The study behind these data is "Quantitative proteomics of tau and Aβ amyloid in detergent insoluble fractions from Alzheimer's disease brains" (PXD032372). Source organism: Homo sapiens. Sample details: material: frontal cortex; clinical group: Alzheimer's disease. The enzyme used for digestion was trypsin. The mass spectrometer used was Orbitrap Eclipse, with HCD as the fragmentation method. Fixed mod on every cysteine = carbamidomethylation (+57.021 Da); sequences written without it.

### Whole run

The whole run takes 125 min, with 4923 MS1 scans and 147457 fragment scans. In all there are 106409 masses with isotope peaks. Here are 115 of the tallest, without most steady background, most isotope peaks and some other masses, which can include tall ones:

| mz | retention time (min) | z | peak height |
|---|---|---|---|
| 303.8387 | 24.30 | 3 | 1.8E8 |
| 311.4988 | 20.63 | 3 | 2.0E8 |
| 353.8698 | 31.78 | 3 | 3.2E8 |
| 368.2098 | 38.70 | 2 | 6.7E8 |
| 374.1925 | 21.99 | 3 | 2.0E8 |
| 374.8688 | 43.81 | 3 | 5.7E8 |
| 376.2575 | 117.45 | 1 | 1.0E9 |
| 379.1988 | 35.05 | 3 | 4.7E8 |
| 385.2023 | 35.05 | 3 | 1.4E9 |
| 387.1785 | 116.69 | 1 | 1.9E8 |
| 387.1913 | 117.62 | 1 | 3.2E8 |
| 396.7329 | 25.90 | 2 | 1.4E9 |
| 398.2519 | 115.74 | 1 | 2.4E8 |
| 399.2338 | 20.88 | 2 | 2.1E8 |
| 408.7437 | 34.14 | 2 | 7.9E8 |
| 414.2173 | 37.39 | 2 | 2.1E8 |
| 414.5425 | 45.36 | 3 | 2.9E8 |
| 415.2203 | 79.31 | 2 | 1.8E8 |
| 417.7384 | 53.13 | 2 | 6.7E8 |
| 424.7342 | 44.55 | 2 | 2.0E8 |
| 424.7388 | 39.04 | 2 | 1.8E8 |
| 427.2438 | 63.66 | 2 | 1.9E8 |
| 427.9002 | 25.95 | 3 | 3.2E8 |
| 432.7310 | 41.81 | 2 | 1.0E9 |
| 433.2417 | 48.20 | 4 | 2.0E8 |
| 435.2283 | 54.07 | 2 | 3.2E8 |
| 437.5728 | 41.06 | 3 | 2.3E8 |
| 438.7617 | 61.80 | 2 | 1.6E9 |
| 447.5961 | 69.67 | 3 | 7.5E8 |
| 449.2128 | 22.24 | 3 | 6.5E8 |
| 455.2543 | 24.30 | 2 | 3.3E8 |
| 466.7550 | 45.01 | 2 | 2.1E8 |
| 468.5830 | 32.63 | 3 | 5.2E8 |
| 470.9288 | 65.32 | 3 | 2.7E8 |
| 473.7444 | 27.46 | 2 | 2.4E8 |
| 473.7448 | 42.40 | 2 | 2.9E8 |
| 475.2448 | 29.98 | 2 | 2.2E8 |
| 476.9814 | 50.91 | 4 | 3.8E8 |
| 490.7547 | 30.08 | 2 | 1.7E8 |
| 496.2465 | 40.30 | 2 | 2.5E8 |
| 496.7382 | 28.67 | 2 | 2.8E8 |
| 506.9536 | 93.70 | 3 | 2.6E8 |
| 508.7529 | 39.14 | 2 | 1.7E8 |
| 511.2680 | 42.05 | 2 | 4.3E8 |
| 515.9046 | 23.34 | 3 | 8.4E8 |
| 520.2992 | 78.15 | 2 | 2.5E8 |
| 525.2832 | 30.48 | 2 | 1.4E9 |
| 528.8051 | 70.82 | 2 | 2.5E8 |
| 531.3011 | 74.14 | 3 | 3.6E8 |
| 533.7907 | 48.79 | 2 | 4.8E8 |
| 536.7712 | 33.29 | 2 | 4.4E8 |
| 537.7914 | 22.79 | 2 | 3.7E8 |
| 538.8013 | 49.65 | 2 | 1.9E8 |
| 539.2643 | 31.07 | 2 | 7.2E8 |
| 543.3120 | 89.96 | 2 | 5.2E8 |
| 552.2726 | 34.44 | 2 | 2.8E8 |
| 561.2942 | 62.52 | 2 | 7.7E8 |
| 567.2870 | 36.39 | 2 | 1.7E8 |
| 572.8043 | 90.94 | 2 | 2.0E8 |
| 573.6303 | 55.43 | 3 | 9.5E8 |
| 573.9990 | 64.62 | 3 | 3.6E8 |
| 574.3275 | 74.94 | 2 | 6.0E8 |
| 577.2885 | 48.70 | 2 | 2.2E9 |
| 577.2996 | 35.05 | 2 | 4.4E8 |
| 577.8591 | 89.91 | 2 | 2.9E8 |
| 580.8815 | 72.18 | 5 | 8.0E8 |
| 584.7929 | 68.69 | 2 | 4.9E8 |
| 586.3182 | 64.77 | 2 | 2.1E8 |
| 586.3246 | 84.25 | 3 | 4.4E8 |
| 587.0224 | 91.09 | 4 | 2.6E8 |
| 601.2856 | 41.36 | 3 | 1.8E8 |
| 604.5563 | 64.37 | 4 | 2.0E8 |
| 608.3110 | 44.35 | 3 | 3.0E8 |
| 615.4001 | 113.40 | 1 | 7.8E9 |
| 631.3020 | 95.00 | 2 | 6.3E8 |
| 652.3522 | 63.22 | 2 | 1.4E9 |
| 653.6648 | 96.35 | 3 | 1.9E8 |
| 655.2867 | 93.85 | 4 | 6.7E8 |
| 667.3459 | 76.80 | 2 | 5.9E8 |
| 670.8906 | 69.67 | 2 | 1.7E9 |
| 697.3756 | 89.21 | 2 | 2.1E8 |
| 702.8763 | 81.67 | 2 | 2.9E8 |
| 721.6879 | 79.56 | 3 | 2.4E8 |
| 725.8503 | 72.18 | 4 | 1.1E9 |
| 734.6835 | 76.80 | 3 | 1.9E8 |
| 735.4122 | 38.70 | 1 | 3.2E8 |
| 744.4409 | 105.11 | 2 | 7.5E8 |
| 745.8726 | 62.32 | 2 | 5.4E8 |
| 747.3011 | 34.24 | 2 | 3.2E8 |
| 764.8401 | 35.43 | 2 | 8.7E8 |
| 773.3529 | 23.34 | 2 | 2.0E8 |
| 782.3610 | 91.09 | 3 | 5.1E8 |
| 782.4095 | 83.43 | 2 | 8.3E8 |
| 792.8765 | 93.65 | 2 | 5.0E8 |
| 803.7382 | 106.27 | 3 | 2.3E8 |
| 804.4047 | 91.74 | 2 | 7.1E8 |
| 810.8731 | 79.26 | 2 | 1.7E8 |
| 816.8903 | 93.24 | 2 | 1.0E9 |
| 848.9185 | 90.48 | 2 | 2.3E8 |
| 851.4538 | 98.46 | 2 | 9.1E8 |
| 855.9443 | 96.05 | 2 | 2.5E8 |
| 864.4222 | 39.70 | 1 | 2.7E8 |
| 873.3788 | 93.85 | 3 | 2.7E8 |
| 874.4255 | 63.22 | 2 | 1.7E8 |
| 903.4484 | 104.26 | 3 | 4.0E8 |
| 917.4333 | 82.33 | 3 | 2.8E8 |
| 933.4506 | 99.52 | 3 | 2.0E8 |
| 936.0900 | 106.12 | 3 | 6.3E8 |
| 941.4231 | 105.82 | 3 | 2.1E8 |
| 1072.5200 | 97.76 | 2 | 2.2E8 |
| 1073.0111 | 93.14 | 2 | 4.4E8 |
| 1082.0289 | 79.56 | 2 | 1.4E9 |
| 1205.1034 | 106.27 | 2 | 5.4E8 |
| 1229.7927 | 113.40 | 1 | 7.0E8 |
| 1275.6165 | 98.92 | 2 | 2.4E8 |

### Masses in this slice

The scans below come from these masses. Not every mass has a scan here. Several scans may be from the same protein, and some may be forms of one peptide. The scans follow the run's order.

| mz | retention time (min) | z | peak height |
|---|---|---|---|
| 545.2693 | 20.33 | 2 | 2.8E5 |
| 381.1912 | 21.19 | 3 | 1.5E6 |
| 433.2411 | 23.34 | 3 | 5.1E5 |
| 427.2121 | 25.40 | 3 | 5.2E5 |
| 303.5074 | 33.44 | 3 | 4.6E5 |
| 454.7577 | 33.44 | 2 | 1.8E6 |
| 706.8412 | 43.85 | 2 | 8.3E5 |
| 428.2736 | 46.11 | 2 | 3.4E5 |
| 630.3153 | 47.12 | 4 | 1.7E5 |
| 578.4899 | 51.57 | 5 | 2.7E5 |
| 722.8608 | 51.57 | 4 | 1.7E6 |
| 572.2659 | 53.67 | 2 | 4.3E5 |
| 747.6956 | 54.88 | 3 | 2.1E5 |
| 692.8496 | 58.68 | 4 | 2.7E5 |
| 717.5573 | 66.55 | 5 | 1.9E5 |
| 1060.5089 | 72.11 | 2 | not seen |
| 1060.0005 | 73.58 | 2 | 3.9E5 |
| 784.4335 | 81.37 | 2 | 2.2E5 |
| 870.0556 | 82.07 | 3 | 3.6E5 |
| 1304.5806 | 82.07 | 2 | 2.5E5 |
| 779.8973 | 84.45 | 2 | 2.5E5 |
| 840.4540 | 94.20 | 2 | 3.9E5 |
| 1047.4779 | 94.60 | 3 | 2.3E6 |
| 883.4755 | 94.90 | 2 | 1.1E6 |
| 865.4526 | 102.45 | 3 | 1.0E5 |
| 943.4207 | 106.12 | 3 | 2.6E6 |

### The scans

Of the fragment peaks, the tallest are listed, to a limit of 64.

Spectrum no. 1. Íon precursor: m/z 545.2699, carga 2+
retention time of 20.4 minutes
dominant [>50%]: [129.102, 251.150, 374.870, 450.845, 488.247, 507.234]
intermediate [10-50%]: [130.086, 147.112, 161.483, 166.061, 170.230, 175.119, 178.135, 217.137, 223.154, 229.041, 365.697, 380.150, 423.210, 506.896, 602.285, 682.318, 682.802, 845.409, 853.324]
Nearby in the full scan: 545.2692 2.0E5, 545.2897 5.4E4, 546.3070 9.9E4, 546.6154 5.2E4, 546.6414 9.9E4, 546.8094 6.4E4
Ranked matches:
#1 MLDKNPESR | 99%
Peak assignments: 175.119 = y1, 365.697 = y6 2+, 845.409 = y7, 423.210 = y7 2+, 488.247 = b4, 602.285 = b5, 682.318 = b6-NH3, 217.137 = a2

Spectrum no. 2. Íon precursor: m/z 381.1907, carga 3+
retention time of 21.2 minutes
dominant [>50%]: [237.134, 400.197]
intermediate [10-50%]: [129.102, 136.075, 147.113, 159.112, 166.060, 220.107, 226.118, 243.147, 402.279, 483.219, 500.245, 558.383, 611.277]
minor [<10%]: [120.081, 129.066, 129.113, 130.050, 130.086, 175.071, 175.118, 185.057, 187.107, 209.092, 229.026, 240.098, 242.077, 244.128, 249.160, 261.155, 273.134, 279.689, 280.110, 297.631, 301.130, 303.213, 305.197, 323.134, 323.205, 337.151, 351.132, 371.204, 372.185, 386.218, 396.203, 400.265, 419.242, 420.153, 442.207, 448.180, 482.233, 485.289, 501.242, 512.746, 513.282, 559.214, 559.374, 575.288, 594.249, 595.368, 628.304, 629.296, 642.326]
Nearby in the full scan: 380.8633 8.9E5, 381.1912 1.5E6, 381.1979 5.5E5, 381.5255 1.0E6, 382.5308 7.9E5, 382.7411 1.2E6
Ranked matches: not identified

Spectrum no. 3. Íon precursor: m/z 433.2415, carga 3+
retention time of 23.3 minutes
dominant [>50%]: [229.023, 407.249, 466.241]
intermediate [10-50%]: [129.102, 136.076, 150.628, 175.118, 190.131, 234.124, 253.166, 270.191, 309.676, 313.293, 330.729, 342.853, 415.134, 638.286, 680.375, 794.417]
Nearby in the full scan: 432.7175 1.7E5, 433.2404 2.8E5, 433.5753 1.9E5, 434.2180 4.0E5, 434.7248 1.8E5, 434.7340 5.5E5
Ranked matches:
#1 LRHPNTIQYR | 99%
Peak assignments: 175.118 = y1, 466.241 = y3, 680.375 = y5, 794.417 = y6, 270.191 = b2, 407.249 = b3, 309.676 = b5 2+, 253.166 = b2-NH3, 136.076 = imm. Y

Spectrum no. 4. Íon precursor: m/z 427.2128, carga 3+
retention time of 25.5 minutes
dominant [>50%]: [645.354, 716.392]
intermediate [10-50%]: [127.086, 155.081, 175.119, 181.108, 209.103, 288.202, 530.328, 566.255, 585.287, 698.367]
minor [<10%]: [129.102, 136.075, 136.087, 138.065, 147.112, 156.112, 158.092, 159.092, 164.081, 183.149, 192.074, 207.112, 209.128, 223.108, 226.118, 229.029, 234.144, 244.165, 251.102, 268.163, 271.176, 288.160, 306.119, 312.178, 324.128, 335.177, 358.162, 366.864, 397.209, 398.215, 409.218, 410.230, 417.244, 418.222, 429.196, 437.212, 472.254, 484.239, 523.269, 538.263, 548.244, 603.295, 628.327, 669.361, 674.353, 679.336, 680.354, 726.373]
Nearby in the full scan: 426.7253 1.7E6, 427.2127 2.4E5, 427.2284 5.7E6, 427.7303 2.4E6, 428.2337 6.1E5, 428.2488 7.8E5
Ranked matches: no peptide assigned
Some peaks fit a peptide that may have been co-isolated: HADLEIR, charge 2, m/z 427.23; its peaks: 175.119 = y1, 209.103 = b2, 288.202 = y2, 324.128 = b3, 417.244 = y3, 437.212 = b4, 530.328 = y4, 566.255 = b5, 645.354 = y5, 679.336 = b6, 716.392 = y6

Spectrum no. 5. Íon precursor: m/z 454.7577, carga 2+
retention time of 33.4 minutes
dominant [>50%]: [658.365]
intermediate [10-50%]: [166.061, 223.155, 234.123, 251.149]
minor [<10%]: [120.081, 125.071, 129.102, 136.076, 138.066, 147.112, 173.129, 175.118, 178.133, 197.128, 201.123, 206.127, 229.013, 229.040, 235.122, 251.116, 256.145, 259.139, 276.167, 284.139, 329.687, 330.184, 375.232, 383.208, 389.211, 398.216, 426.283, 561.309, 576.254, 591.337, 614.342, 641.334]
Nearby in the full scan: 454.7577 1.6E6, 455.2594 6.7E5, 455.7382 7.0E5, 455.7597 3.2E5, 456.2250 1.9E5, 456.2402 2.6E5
Ranked matches:
#1 LHPWVTR | 99%
Peak assignments: 175.118 = y1, 276.167 = y2, 375.232 = y3, 561.309 = y4, 658.365 = y5, 329.687 = y5 2+, 398.216 = y6 2+, 251.149 = b2, 259.139 = y2-NH3, 641.334 = y5-NH3, 389.211 = y6-H2O 2+, 223.155 = a2, 173.129 = int. VT-CO, 201.123 = int. VT, 256.145 = int. PW-CO, 284.139 = int. PW, 383.208 = int. PWV

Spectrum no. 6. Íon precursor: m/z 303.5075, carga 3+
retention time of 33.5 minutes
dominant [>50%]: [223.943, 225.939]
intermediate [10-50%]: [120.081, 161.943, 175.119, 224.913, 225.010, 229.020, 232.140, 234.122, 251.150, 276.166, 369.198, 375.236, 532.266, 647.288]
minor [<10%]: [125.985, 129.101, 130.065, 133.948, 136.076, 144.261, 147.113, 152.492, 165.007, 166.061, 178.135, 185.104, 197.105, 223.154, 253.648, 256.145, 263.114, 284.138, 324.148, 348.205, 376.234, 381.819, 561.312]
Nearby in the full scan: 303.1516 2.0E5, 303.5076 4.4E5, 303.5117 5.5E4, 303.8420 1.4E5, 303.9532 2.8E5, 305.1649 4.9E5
The same neutral mass as scan 5, at another charge and at about the same time. Recurring here: scan 5's b2, y1, y2, y3 and y4.
Ranked matches:
#1 LHPWVTR | 98%
Peak assignments: 175.119 = y1, 276.166 = y2, 375.236 = y3, 561.312 = y4, 251.150 = b2, 348.205 = b3, 223.154 = a2

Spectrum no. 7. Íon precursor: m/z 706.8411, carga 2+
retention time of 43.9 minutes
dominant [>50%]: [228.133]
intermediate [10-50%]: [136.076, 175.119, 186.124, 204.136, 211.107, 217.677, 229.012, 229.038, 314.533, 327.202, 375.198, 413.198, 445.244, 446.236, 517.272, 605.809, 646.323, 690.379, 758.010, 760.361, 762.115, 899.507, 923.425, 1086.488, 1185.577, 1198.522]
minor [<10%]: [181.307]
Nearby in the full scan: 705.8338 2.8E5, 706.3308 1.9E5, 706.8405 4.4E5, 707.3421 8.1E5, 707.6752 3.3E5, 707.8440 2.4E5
Ranked matches: no peptide assigned

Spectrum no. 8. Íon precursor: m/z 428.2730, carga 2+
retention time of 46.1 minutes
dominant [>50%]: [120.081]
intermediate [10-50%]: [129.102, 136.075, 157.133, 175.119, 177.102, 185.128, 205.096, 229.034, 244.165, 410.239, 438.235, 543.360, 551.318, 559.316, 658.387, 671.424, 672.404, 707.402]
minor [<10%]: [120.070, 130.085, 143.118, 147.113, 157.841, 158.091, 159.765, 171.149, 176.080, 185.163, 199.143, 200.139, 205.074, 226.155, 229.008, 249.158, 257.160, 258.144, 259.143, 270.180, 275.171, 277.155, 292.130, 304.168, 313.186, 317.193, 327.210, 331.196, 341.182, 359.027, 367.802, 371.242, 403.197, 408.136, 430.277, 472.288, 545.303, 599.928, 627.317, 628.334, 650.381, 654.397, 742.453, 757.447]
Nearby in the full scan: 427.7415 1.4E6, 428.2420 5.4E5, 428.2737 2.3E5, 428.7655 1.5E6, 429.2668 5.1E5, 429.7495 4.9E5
Ranked matches:
#1 LAQILAAR | 99%
Peak assignments: 175.119 = y1, 317.193 = y3, 430.277 = y4, 543.360 = y5, 671.424 = y6, 742.453 = y7, 185.128 = b2, 313.186 = b3, 158.091 = y1-NH3, 654.397 = y6-NH3, 157.133 = a2

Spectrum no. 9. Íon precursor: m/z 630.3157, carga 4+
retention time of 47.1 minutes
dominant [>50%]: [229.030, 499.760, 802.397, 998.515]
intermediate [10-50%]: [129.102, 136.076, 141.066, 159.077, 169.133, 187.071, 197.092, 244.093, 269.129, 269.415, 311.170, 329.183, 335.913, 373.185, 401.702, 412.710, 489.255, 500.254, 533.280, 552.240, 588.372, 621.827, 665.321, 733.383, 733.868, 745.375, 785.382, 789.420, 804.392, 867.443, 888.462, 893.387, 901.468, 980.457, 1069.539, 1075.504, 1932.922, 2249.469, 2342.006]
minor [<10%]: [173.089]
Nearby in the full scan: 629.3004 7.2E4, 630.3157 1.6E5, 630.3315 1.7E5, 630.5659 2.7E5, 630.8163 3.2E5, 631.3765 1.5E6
Ranked matches:
#1 ADGLGGKGEPGGGPGELAPVGPDEKEK | 90%
Peak assignments: 745.375 = y6, 373.185 = y6 2+, 802.397 = y7, 401.702 = y7 2+, 901.468 = y8, 998.515 = y9, 499.760 = y9 2+, 1069.539 = y10, 733.383 = y14 2+, 489.255 = y14 3+, 867.443 = y18 2+, 187.071 = b2, 244.093 = b3, 785.382 = b9, 129.102 = y1-H2O, 159.077 = a2

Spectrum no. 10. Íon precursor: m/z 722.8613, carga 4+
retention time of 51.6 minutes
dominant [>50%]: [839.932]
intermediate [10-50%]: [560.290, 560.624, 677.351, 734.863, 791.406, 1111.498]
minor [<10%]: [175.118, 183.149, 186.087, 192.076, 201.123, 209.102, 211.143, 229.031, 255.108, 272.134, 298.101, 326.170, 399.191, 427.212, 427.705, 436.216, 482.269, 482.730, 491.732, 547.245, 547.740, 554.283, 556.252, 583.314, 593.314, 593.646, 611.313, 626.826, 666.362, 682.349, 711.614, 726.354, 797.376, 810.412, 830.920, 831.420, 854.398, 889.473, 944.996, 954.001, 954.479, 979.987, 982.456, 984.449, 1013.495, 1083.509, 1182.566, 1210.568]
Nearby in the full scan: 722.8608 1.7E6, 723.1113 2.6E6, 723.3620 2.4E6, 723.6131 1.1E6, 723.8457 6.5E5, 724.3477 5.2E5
Ranked matches:
#1 DRPLEADGQEVPLDTSGSQARPHLSGR | 99%
Peak assignments: 175.118 = y1, 666.362 = y6, 583.314 = y11 2+, 626.826 = y12 2+, 677.351 = y13 2+, 734.863 = y14 2+, 791.406 = y15 2+, 839.932 = y16 2+, 560.290 = y16 3+, 889.473 = y17 2+, 593.314 = y17 3+, 272.134 = b2, 482.269 = b4, 611.313 = b5, 682.349 = b6, 797.376 = b7, 399.191 = b7 2+, 854.398 = b8, 427.705 = b8 2+, 982.456 = b9, 491.732 = b9 2+, 1111.498 = b10, 556.252 = b10 2+, 1210.568 = b11, 726.354 = y14-NH3 2+, 830.920 = y16-H2O 2+, 831.420 = y16-NH3 2+, 255.108 = b2-NH3, 482.730 = b9-H2O 2+, 547.245 = b10-H2O 2+, 547.740 = b10-NH3 2+, 1083.509 = a10, 1182.566 = a11, 183.149 = int. PL-CO, 186.087 = int. GQ, 201.123 = int. LS, 211.143 = int. PL, 326.170 = int. EVP, 560.624 = y16 3+ 13C, 593.646 = y17 3+ 13C

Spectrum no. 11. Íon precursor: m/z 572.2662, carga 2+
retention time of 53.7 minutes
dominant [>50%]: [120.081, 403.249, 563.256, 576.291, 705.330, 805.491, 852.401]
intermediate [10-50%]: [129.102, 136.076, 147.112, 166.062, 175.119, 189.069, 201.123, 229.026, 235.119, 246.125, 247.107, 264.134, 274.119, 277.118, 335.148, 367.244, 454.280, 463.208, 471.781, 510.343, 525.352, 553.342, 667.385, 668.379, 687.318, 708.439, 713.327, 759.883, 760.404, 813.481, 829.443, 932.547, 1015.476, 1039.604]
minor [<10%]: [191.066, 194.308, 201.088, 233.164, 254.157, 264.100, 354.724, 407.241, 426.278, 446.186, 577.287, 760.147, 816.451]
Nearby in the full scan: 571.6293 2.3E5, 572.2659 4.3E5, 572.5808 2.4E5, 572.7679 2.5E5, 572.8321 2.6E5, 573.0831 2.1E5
Ranked matches:
#1 QYFELQCR | 99%
Peak assignments: 175.119 = y1, 335.148 = y2, 463.208 = y3, 576.291 = y4, 705.330 = y5, 852.401 = y6, 687.318 = y5-H2O, 274.119 = b2-H2O, 264.134 = a2, 563.256 = parent-H2O 2+, 277.118 = int. FE, 120.081 = imm. F, 136.076 = imm. Y

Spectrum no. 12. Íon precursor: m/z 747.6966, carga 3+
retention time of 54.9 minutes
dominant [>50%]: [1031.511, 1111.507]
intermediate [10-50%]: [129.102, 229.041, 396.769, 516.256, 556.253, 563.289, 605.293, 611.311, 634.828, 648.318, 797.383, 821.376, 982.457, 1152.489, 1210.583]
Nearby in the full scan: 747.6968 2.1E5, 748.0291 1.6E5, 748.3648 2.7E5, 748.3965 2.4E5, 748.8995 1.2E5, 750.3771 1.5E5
Relative to scan 10, this peptide measures about 647.35 Da lighter. The peaks in common include that scan's b5, b7, b9, b10, b10 2+ and b11. Moved by the same mass, divided by the ion's charge: that scan's y16 2+ to 516.256 (y10 2+ here).
Ranked matches:
#1 DRPLEADGQEVPLDTSGSQAR | 90%
Peak assignments: 605.293 = y6, 821.376 = y8, 1031.511 = y10, 516.256 = y10 2+, 611.311 = b5, 797.383 = b7, 982.457 = b9, 1111.507 = b10, 556.253 = b10 2+, 1210.583 = b11

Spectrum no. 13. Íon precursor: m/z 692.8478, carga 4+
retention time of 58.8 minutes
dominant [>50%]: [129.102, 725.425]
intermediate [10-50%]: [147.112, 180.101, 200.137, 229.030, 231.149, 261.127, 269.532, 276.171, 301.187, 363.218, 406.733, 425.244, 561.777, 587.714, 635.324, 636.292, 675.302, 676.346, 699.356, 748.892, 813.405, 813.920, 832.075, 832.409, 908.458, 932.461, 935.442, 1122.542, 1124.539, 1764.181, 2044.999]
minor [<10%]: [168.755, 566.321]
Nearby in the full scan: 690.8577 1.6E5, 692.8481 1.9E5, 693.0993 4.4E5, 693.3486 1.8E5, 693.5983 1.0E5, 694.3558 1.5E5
Ranked matches:
#1 KFPISSHLSDLGDVEEDSSPAQKPGK | 90%
Peak assignments: 147.112 = y1, 301.187 = y3, 725.425 = y7, 363.218 = y7 2+, 406.733 = y8 2+, 276.171 = b2, 699.356 = b13 2+, 748.892 = b14 2+, 813.405 = b15 2+, 935.442 = b17 2+, 129.102 = y1-H2O

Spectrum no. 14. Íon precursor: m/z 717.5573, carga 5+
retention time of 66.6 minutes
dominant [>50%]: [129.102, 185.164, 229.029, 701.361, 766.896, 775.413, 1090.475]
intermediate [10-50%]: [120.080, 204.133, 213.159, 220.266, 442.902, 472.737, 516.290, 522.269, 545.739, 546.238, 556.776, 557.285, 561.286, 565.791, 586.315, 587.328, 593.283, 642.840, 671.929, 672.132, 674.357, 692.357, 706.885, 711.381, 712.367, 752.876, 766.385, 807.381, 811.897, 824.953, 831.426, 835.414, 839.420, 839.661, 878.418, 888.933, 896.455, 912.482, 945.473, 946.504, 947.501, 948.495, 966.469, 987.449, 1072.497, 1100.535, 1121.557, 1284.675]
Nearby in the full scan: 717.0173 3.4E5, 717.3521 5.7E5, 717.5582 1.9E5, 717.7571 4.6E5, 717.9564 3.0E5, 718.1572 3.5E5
Ranked matches:
#1 RPTVESHHVSITGMQDCVQLNQYTLKDEIGK | 90%
Peak assignments: 204.133 = y2, 561.286 = y5, 711.381 = y12 2+, 775.413 = y13 2+, 824.953 = y14 2+, 472.737 = b8 2+, 522.269 = b9 2+, 565.791 = b10 2+, 701.361 = b13 2+, 766.896 = b14 2+, 129.102 = y1-H2O, 896.455 = y15-NH3 2+, 556.776 = b10-H2O 2+, 692.357 = b13-H2O 2+

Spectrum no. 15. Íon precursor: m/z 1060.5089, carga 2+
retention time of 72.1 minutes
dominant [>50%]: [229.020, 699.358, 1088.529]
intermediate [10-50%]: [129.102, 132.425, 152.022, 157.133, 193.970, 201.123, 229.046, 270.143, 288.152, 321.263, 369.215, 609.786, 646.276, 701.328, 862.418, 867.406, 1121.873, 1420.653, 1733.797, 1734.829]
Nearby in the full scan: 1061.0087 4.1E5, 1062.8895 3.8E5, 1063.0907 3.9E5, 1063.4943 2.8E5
Ranked matches:
#1 TVSVPSEGQFPEYPPEGATK | 90%
Peak assignments: 699.358 = y7, 862.418 = y8, 1088.529 = y10, 1420.653 = y13, 1733.797 = y16, 867.406 = y16 2+, 201.123 = b2, 288.152 = b3, 129.102 = y1-H2O, 609.786 = y11-NH3 2+, 270.143 = b3-H2O, 369.215 = b4-H2O, 646.276 = int. PSEGQF

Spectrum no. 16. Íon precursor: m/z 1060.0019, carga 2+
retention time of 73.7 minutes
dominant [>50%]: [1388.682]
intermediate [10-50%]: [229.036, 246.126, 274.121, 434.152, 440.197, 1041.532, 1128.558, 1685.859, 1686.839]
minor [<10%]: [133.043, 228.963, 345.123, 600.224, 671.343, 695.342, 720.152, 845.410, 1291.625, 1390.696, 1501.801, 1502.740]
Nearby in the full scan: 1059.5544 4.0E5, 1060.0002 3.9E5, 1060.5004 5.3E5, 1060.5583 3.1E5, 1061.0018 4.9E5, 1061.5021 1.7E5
Ranked matches:
#1 CICPSLPYSPVSSPQSSPR | 90%
Peak assignments: 671.343 = y6, 845.410 = y8, 1041.532 = y10, 1128.558 = y11, 1291.625 = y12, 1388.682 = y13, 1685.859 = y16, 274.121 = b2, 434.152 = b3, 600.224 = b5-H2O, 133.043 = a1, 246.126 = a2, 345.123 = int. CPS

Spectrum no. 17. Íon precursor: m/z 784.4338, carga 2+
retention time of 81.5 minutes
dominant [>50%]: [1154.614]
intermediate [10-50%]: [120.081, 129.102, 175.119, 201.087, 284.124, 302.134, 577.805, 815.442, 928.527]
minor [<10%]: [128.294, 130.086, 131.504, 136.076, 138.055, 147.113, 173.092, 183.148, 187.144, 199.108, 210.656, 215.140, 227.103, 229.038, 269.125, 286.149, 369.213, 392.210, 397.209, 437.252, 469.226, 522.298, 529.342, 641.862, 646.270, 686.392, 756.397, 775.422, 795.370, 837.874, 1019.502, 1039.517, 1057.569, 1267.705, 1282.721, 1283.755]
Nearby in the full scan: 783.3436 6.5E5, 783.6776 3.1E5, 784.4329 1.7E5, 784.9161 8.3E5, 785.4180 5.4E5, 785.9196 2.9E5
Ranked matches:
#1 ERPPTVIMDLIQR | 90%
Peak assignments: 175.119 = y1, 529.342 = y4, 775.422 = y6, 1282.721 = y11, 641.862 = y11 2+, 286.149 = b2, 1039.517 = b9, 269.125 = b2-NH3
Apparently also in the isolation window: AETLPEIEAQLAQR, charge 2, m/z 784.92; its peaks: 201.087 = b2, 302.134 = b3, 686.392 = y6, 815.442 = y7, 1057.569 = y9, 1154.614 = y10, 1267.705 = y11

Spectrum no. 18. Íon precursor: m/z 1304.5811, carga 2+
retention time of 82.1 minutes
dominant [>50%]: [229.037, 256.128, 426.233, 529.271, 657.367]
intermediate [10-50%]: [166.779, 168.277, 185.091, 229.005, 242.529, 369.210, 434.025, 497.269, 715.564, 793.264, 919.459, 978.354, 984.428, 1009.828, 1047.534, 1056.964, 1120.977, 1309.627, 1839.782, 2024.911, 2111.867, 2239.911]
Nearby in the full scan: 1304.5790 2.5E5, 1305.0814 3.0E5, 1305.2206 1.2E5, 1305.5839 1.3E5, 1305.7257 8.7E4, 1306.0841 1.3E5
Ranked matches:
#1 [+42.0106]-AAALGASGGAGAGDDDFDQFDKPGAER | 90%
Peak assignments: 529.271 = y5, 657.367 = y6, 919.459 = y8, 1047.534 = y9, 1309.627 = y11, 1839.782 = y17, 984.428 = y19 2+, 2111.867 = y21, 2239.911 = y23, 185.091 = b2, 256.128 = b3, 369.210 = b4, 426.233 = b5, 497.269 = b6

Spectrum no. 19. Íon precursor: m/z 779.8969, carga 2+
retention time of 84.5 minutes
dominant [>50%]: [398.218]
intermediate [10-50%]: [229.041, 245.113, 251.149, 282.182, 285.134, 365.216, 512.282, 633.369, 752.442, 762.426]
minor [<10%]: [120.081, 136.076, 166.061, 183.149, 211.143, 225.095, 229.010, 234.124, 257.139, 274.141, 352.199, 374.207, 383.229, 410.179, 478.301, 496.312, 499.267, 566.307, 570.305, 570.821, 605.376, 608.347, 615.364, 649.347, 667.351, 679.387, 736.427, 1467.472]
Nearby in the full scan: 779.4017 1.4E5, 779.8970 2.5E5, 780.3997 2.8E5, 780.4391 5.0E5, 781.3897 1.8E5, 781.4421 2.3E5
Ranked matches:
#1 SHIIVWQVSYTPE | 50%
#2 something else | 50%
Peak assignments: 245.113 = y2, 225.095 = b2, 736.427 = b6, 136.076 = imm. Y

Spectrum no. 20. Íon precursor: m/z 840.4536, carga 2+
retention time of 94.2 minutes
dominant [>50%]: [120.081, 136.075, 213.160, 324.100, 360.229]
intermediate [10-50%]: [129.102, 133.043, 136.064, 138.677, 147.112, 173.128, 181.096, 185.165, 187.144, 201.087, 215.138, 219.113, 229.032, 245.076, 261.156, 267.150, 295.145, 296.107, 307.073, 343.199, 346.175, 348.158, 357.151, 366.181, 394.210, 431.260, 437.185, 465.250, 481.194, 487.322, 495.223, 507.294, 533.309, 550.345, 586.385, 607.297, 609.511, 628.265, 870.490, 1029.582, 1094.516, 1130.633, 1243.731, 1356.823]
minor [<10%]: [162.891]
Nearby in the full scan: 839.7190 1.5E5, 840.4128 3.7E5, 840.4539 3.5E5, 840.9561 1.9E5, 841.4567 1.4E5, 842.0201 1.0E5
Ranked matches:
#1 YCILTDSQLVLLNK | 99%
Peak assignments: 147.112 = y1, 261.156 = y2, 487.322 = y4, 586.385 = y5, 1029.582 = y9, 1130.633 = y10, 1243.731 = y11, 1356.823 = y12, 324.100 = b2, 437.185 = b3, 1094.516 = b9, 129.102 = y1-H2O, 296.107 = a2, 133.043 = imm. C(cam), 136.075 = imm. Y

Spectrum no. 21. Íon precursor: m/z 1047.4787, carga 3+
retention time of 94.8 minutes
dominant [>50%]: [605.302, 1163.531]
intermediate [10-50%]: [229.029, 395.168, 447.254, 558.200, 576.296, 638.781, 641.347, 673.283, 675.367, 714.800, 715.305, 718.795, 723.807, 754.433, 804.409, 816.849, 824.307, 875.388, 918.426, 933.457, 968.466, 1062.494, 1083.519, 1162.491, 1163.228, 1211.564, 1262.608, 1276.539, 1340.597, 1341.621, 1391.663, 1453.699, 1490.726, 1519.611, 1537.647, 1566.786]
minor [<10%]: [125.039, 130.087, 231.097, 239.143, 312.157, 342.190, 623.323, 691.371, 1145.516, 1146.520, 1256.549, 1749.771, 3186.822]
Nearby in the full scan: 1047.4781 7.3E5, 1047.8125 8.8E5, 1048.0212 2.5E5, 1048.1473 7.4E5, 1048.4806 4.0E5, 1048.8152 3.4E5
Ranked matches:
#1 HGAEPLPSEDENCTLVEVTEEEVENSVK | 99%
Peak assignments: 447.254 = y4, 576.296 = y5, 675.367 = y6, 804.409 = y7, 933.457 = y8, 1062.494 = y9, 1163.531 = y10, 1262.608 = y11, 1391.663 = y12, 1490.726 = y13, 395.168 = b4, 605.302 = b6, 918.426 = b9, 1162.491 = b11, 1276.539 = b12, 638.781 = b12 2+, 718.795 = b13 2+, 1537.647 = b14, 1749.771 = b16, 875.388 = b16 2+, 130.087 = y1-NH3, 1145.516 = y10-H2O, 1146.520 = y10-NH3, 1519.611 = b14-H2O, 816.849 = b15-H2O 2+, 231.097 = int. TE, 558.200 = int. PSEDE

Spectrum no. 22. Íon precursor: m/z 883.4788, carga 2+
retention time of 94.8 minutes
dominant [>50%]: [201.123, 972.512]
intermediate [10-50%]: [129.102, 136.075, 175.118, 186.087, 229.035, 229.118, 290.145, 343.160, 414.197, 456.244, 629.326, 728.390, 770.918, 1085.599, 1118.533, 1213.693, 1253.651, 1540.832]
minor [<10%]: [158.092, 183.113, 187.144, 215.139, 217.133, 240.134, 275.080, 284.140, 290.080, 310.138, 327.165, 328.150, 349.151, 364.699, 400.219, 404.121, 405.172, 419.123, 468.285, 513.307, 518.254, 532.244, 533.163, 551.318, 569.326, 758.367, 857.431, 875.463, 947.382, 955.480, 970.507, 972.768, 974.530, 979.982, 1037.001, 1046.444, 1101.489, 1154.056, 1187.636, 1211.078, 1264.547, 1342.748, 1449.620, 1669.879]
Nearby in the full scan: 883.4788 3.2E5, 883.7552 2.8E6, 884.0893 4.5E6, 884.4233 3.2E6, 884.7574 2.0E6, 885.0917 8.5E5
Ranked matches:
#1 TLANLPWIVEPGQEAK | 90%
Peak assignments: 629.326 = y6, 758.367 = y7, 857.431 = y8, 1253.651 = y11, 215.139 = b2, 400.219 = b4, 513.307 = b5, 129.102 = y1-H2O, 201.123 = y2-NH3, 187.144 = a2
Apparently also in the isolation window: DINAYNCEEPTEKLPFPIIDDR, charge 3, m/z 883.75; its peaks: 175.118 = y1, 229.118 = b2, 290.145 = y2, 343.160 = b3, 405.172 = y3, 414.197 = b4, 518.254 = y4, 728.390 = y6, 875.463 = y7, 972.512 = y8, 1085.599 = y9, 1213.693 = y10, 1540.832 = y13, 1669.879 = y14

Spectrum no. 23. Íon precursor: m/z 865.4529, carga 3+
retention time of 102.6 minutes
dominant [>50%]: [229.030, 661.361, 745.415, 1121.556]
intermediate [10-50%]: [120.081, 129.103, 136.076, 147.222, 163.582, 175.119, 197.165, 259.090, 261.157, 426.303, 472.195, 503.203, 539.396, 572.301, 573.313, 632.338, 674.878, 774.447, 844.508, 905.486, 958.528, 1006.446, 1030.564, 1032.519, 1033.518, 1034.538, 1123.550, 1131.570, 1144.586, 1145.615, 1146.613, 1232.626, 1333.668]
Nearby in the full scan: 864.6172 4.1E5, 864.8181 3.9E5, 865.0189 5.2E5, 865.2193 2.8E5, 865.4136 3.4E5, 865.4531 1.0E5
Ranked matches:
#1 KLAILAEQYDQSISEMLSSQALR | 90%
Peak assignments: 175.119 = y1, 661.361 = y6, 774.447 = y7, 905.486 = y8, 1034.538 = y9, 1121.556 = y10, 426.303 = b4, 539.396 = b5, 1145.615 = b10, 573.313 = b10 2+, 136.076 = imm. Y, 1146.613 = b10 13C

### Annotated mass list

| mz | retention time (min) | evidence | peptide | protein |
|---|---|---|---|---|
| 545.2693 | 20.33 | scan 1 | MLDKNPESR | CAMKK2 |
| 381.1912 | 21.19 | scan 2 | unassigned | - |
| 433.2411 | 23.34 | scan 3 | LRHPNTIQYR | TAOK2 (or a close relative) |
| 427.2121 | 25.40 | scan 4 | unassigned | - |
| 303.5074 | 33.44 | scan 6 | LHPWVTR | CAMKK2 |
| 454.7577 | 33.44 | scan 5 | LHPWVTR | CAMKK2 |
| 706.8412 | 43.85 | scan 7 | unassigned | - |
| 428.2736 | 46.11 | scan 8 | LAQILAAR | OTUD6B |
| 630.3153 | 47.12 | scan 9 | ADGLGGKGEPGGGPGELAPVGPDEKEK | FOXG1 |
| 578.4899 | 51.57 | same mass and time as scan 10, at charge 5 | DRPLEADGQEVPLDTSGSQARPHLSGR | CAMKK2 |
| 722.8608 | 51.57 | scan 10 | DRPLEADGQEVPLDTSGSQARPHLSGR | CAMKK2 |
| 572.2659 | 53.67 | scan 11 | QYFELQCR | TAOK2 (or a close relative) |
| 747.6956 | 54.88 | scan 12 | DRPLEADGQEVPLDTSGSQAR | CAMKK2 |
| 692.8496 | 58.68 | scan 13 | KFPISSHLSDLGDVEEDSSPAQKPGK | GRIP1 |
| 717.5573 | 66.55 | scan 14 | RPTVESHHVSITGMQDCVQLNQYTLKDEIGK | CAMKK2 |
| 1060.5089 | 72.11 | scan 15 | TVSVPSEGQFPEYPPEGATK | RASAL2 |
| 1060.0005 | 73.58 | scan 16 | CICPSLPYSPVSSPQSSPR | CAMKK2 |
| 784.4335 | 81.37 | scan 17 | ERPPTVIMDLIQR | TAOK2 (or a close relative) |
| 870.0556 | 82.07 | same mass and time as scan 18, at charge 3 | [+42.0106]-AAALGASGGAGAGDDDFDQFDKPGAER | RBM33 |
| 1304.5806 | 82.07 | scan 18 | [+42.0106]-AAALGASGGAGAGDDDFDQFDKPGAER | RBM33 |
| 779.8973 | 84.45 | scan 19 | SHIIVWQVSYTPE (only a guess) | MAPK8IP3, if the peptide is right |
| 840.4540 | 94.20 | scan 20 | YCILTDSQLVLLNK | RASAL2 |
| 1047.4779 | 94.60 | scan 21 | HGAEPLPSEDENCTLVEVTEEEVENSVK | CAMKK2 |
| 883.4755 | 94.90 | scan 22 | TLANLPWIVEPGQEAK | ANKS1B (or a close relative) |
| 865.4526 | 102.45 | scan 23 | KLAILAEQYDQSISEMLSSQALR | TAOK2 |
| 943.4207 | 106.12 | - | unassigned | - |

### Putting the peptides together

- Scans 1, 5, 6, 10, 12, 14, 16 and 21: 7 peptides of Calcium/calmodulin-dependent protein kinase kinase 2 (CAMKK2, Q96RR4). These scans cover residues 71-97, 121-139, 143-173, 426-434 and 442-476 of its 588 residues.
- Scans 3, 11, 17 and 23: 4 peptides of Isoform 2 of Serine/threonine-protein kinase TAO2 (TAOK2, Q9UL54-2). These scans cover residues 83-92, 284-296, 637-644 and 795-817 of its 1049 residues. 3 of the peptides could also come from a close relative.
- Scans 15 and 20: 2 peptides of Isoform 2 of Ras GTPase-activating protein nGAP (RASAL2, Q9UJF2-2). These scans cover residues 94-107 and 132-151 of its 1280 residues.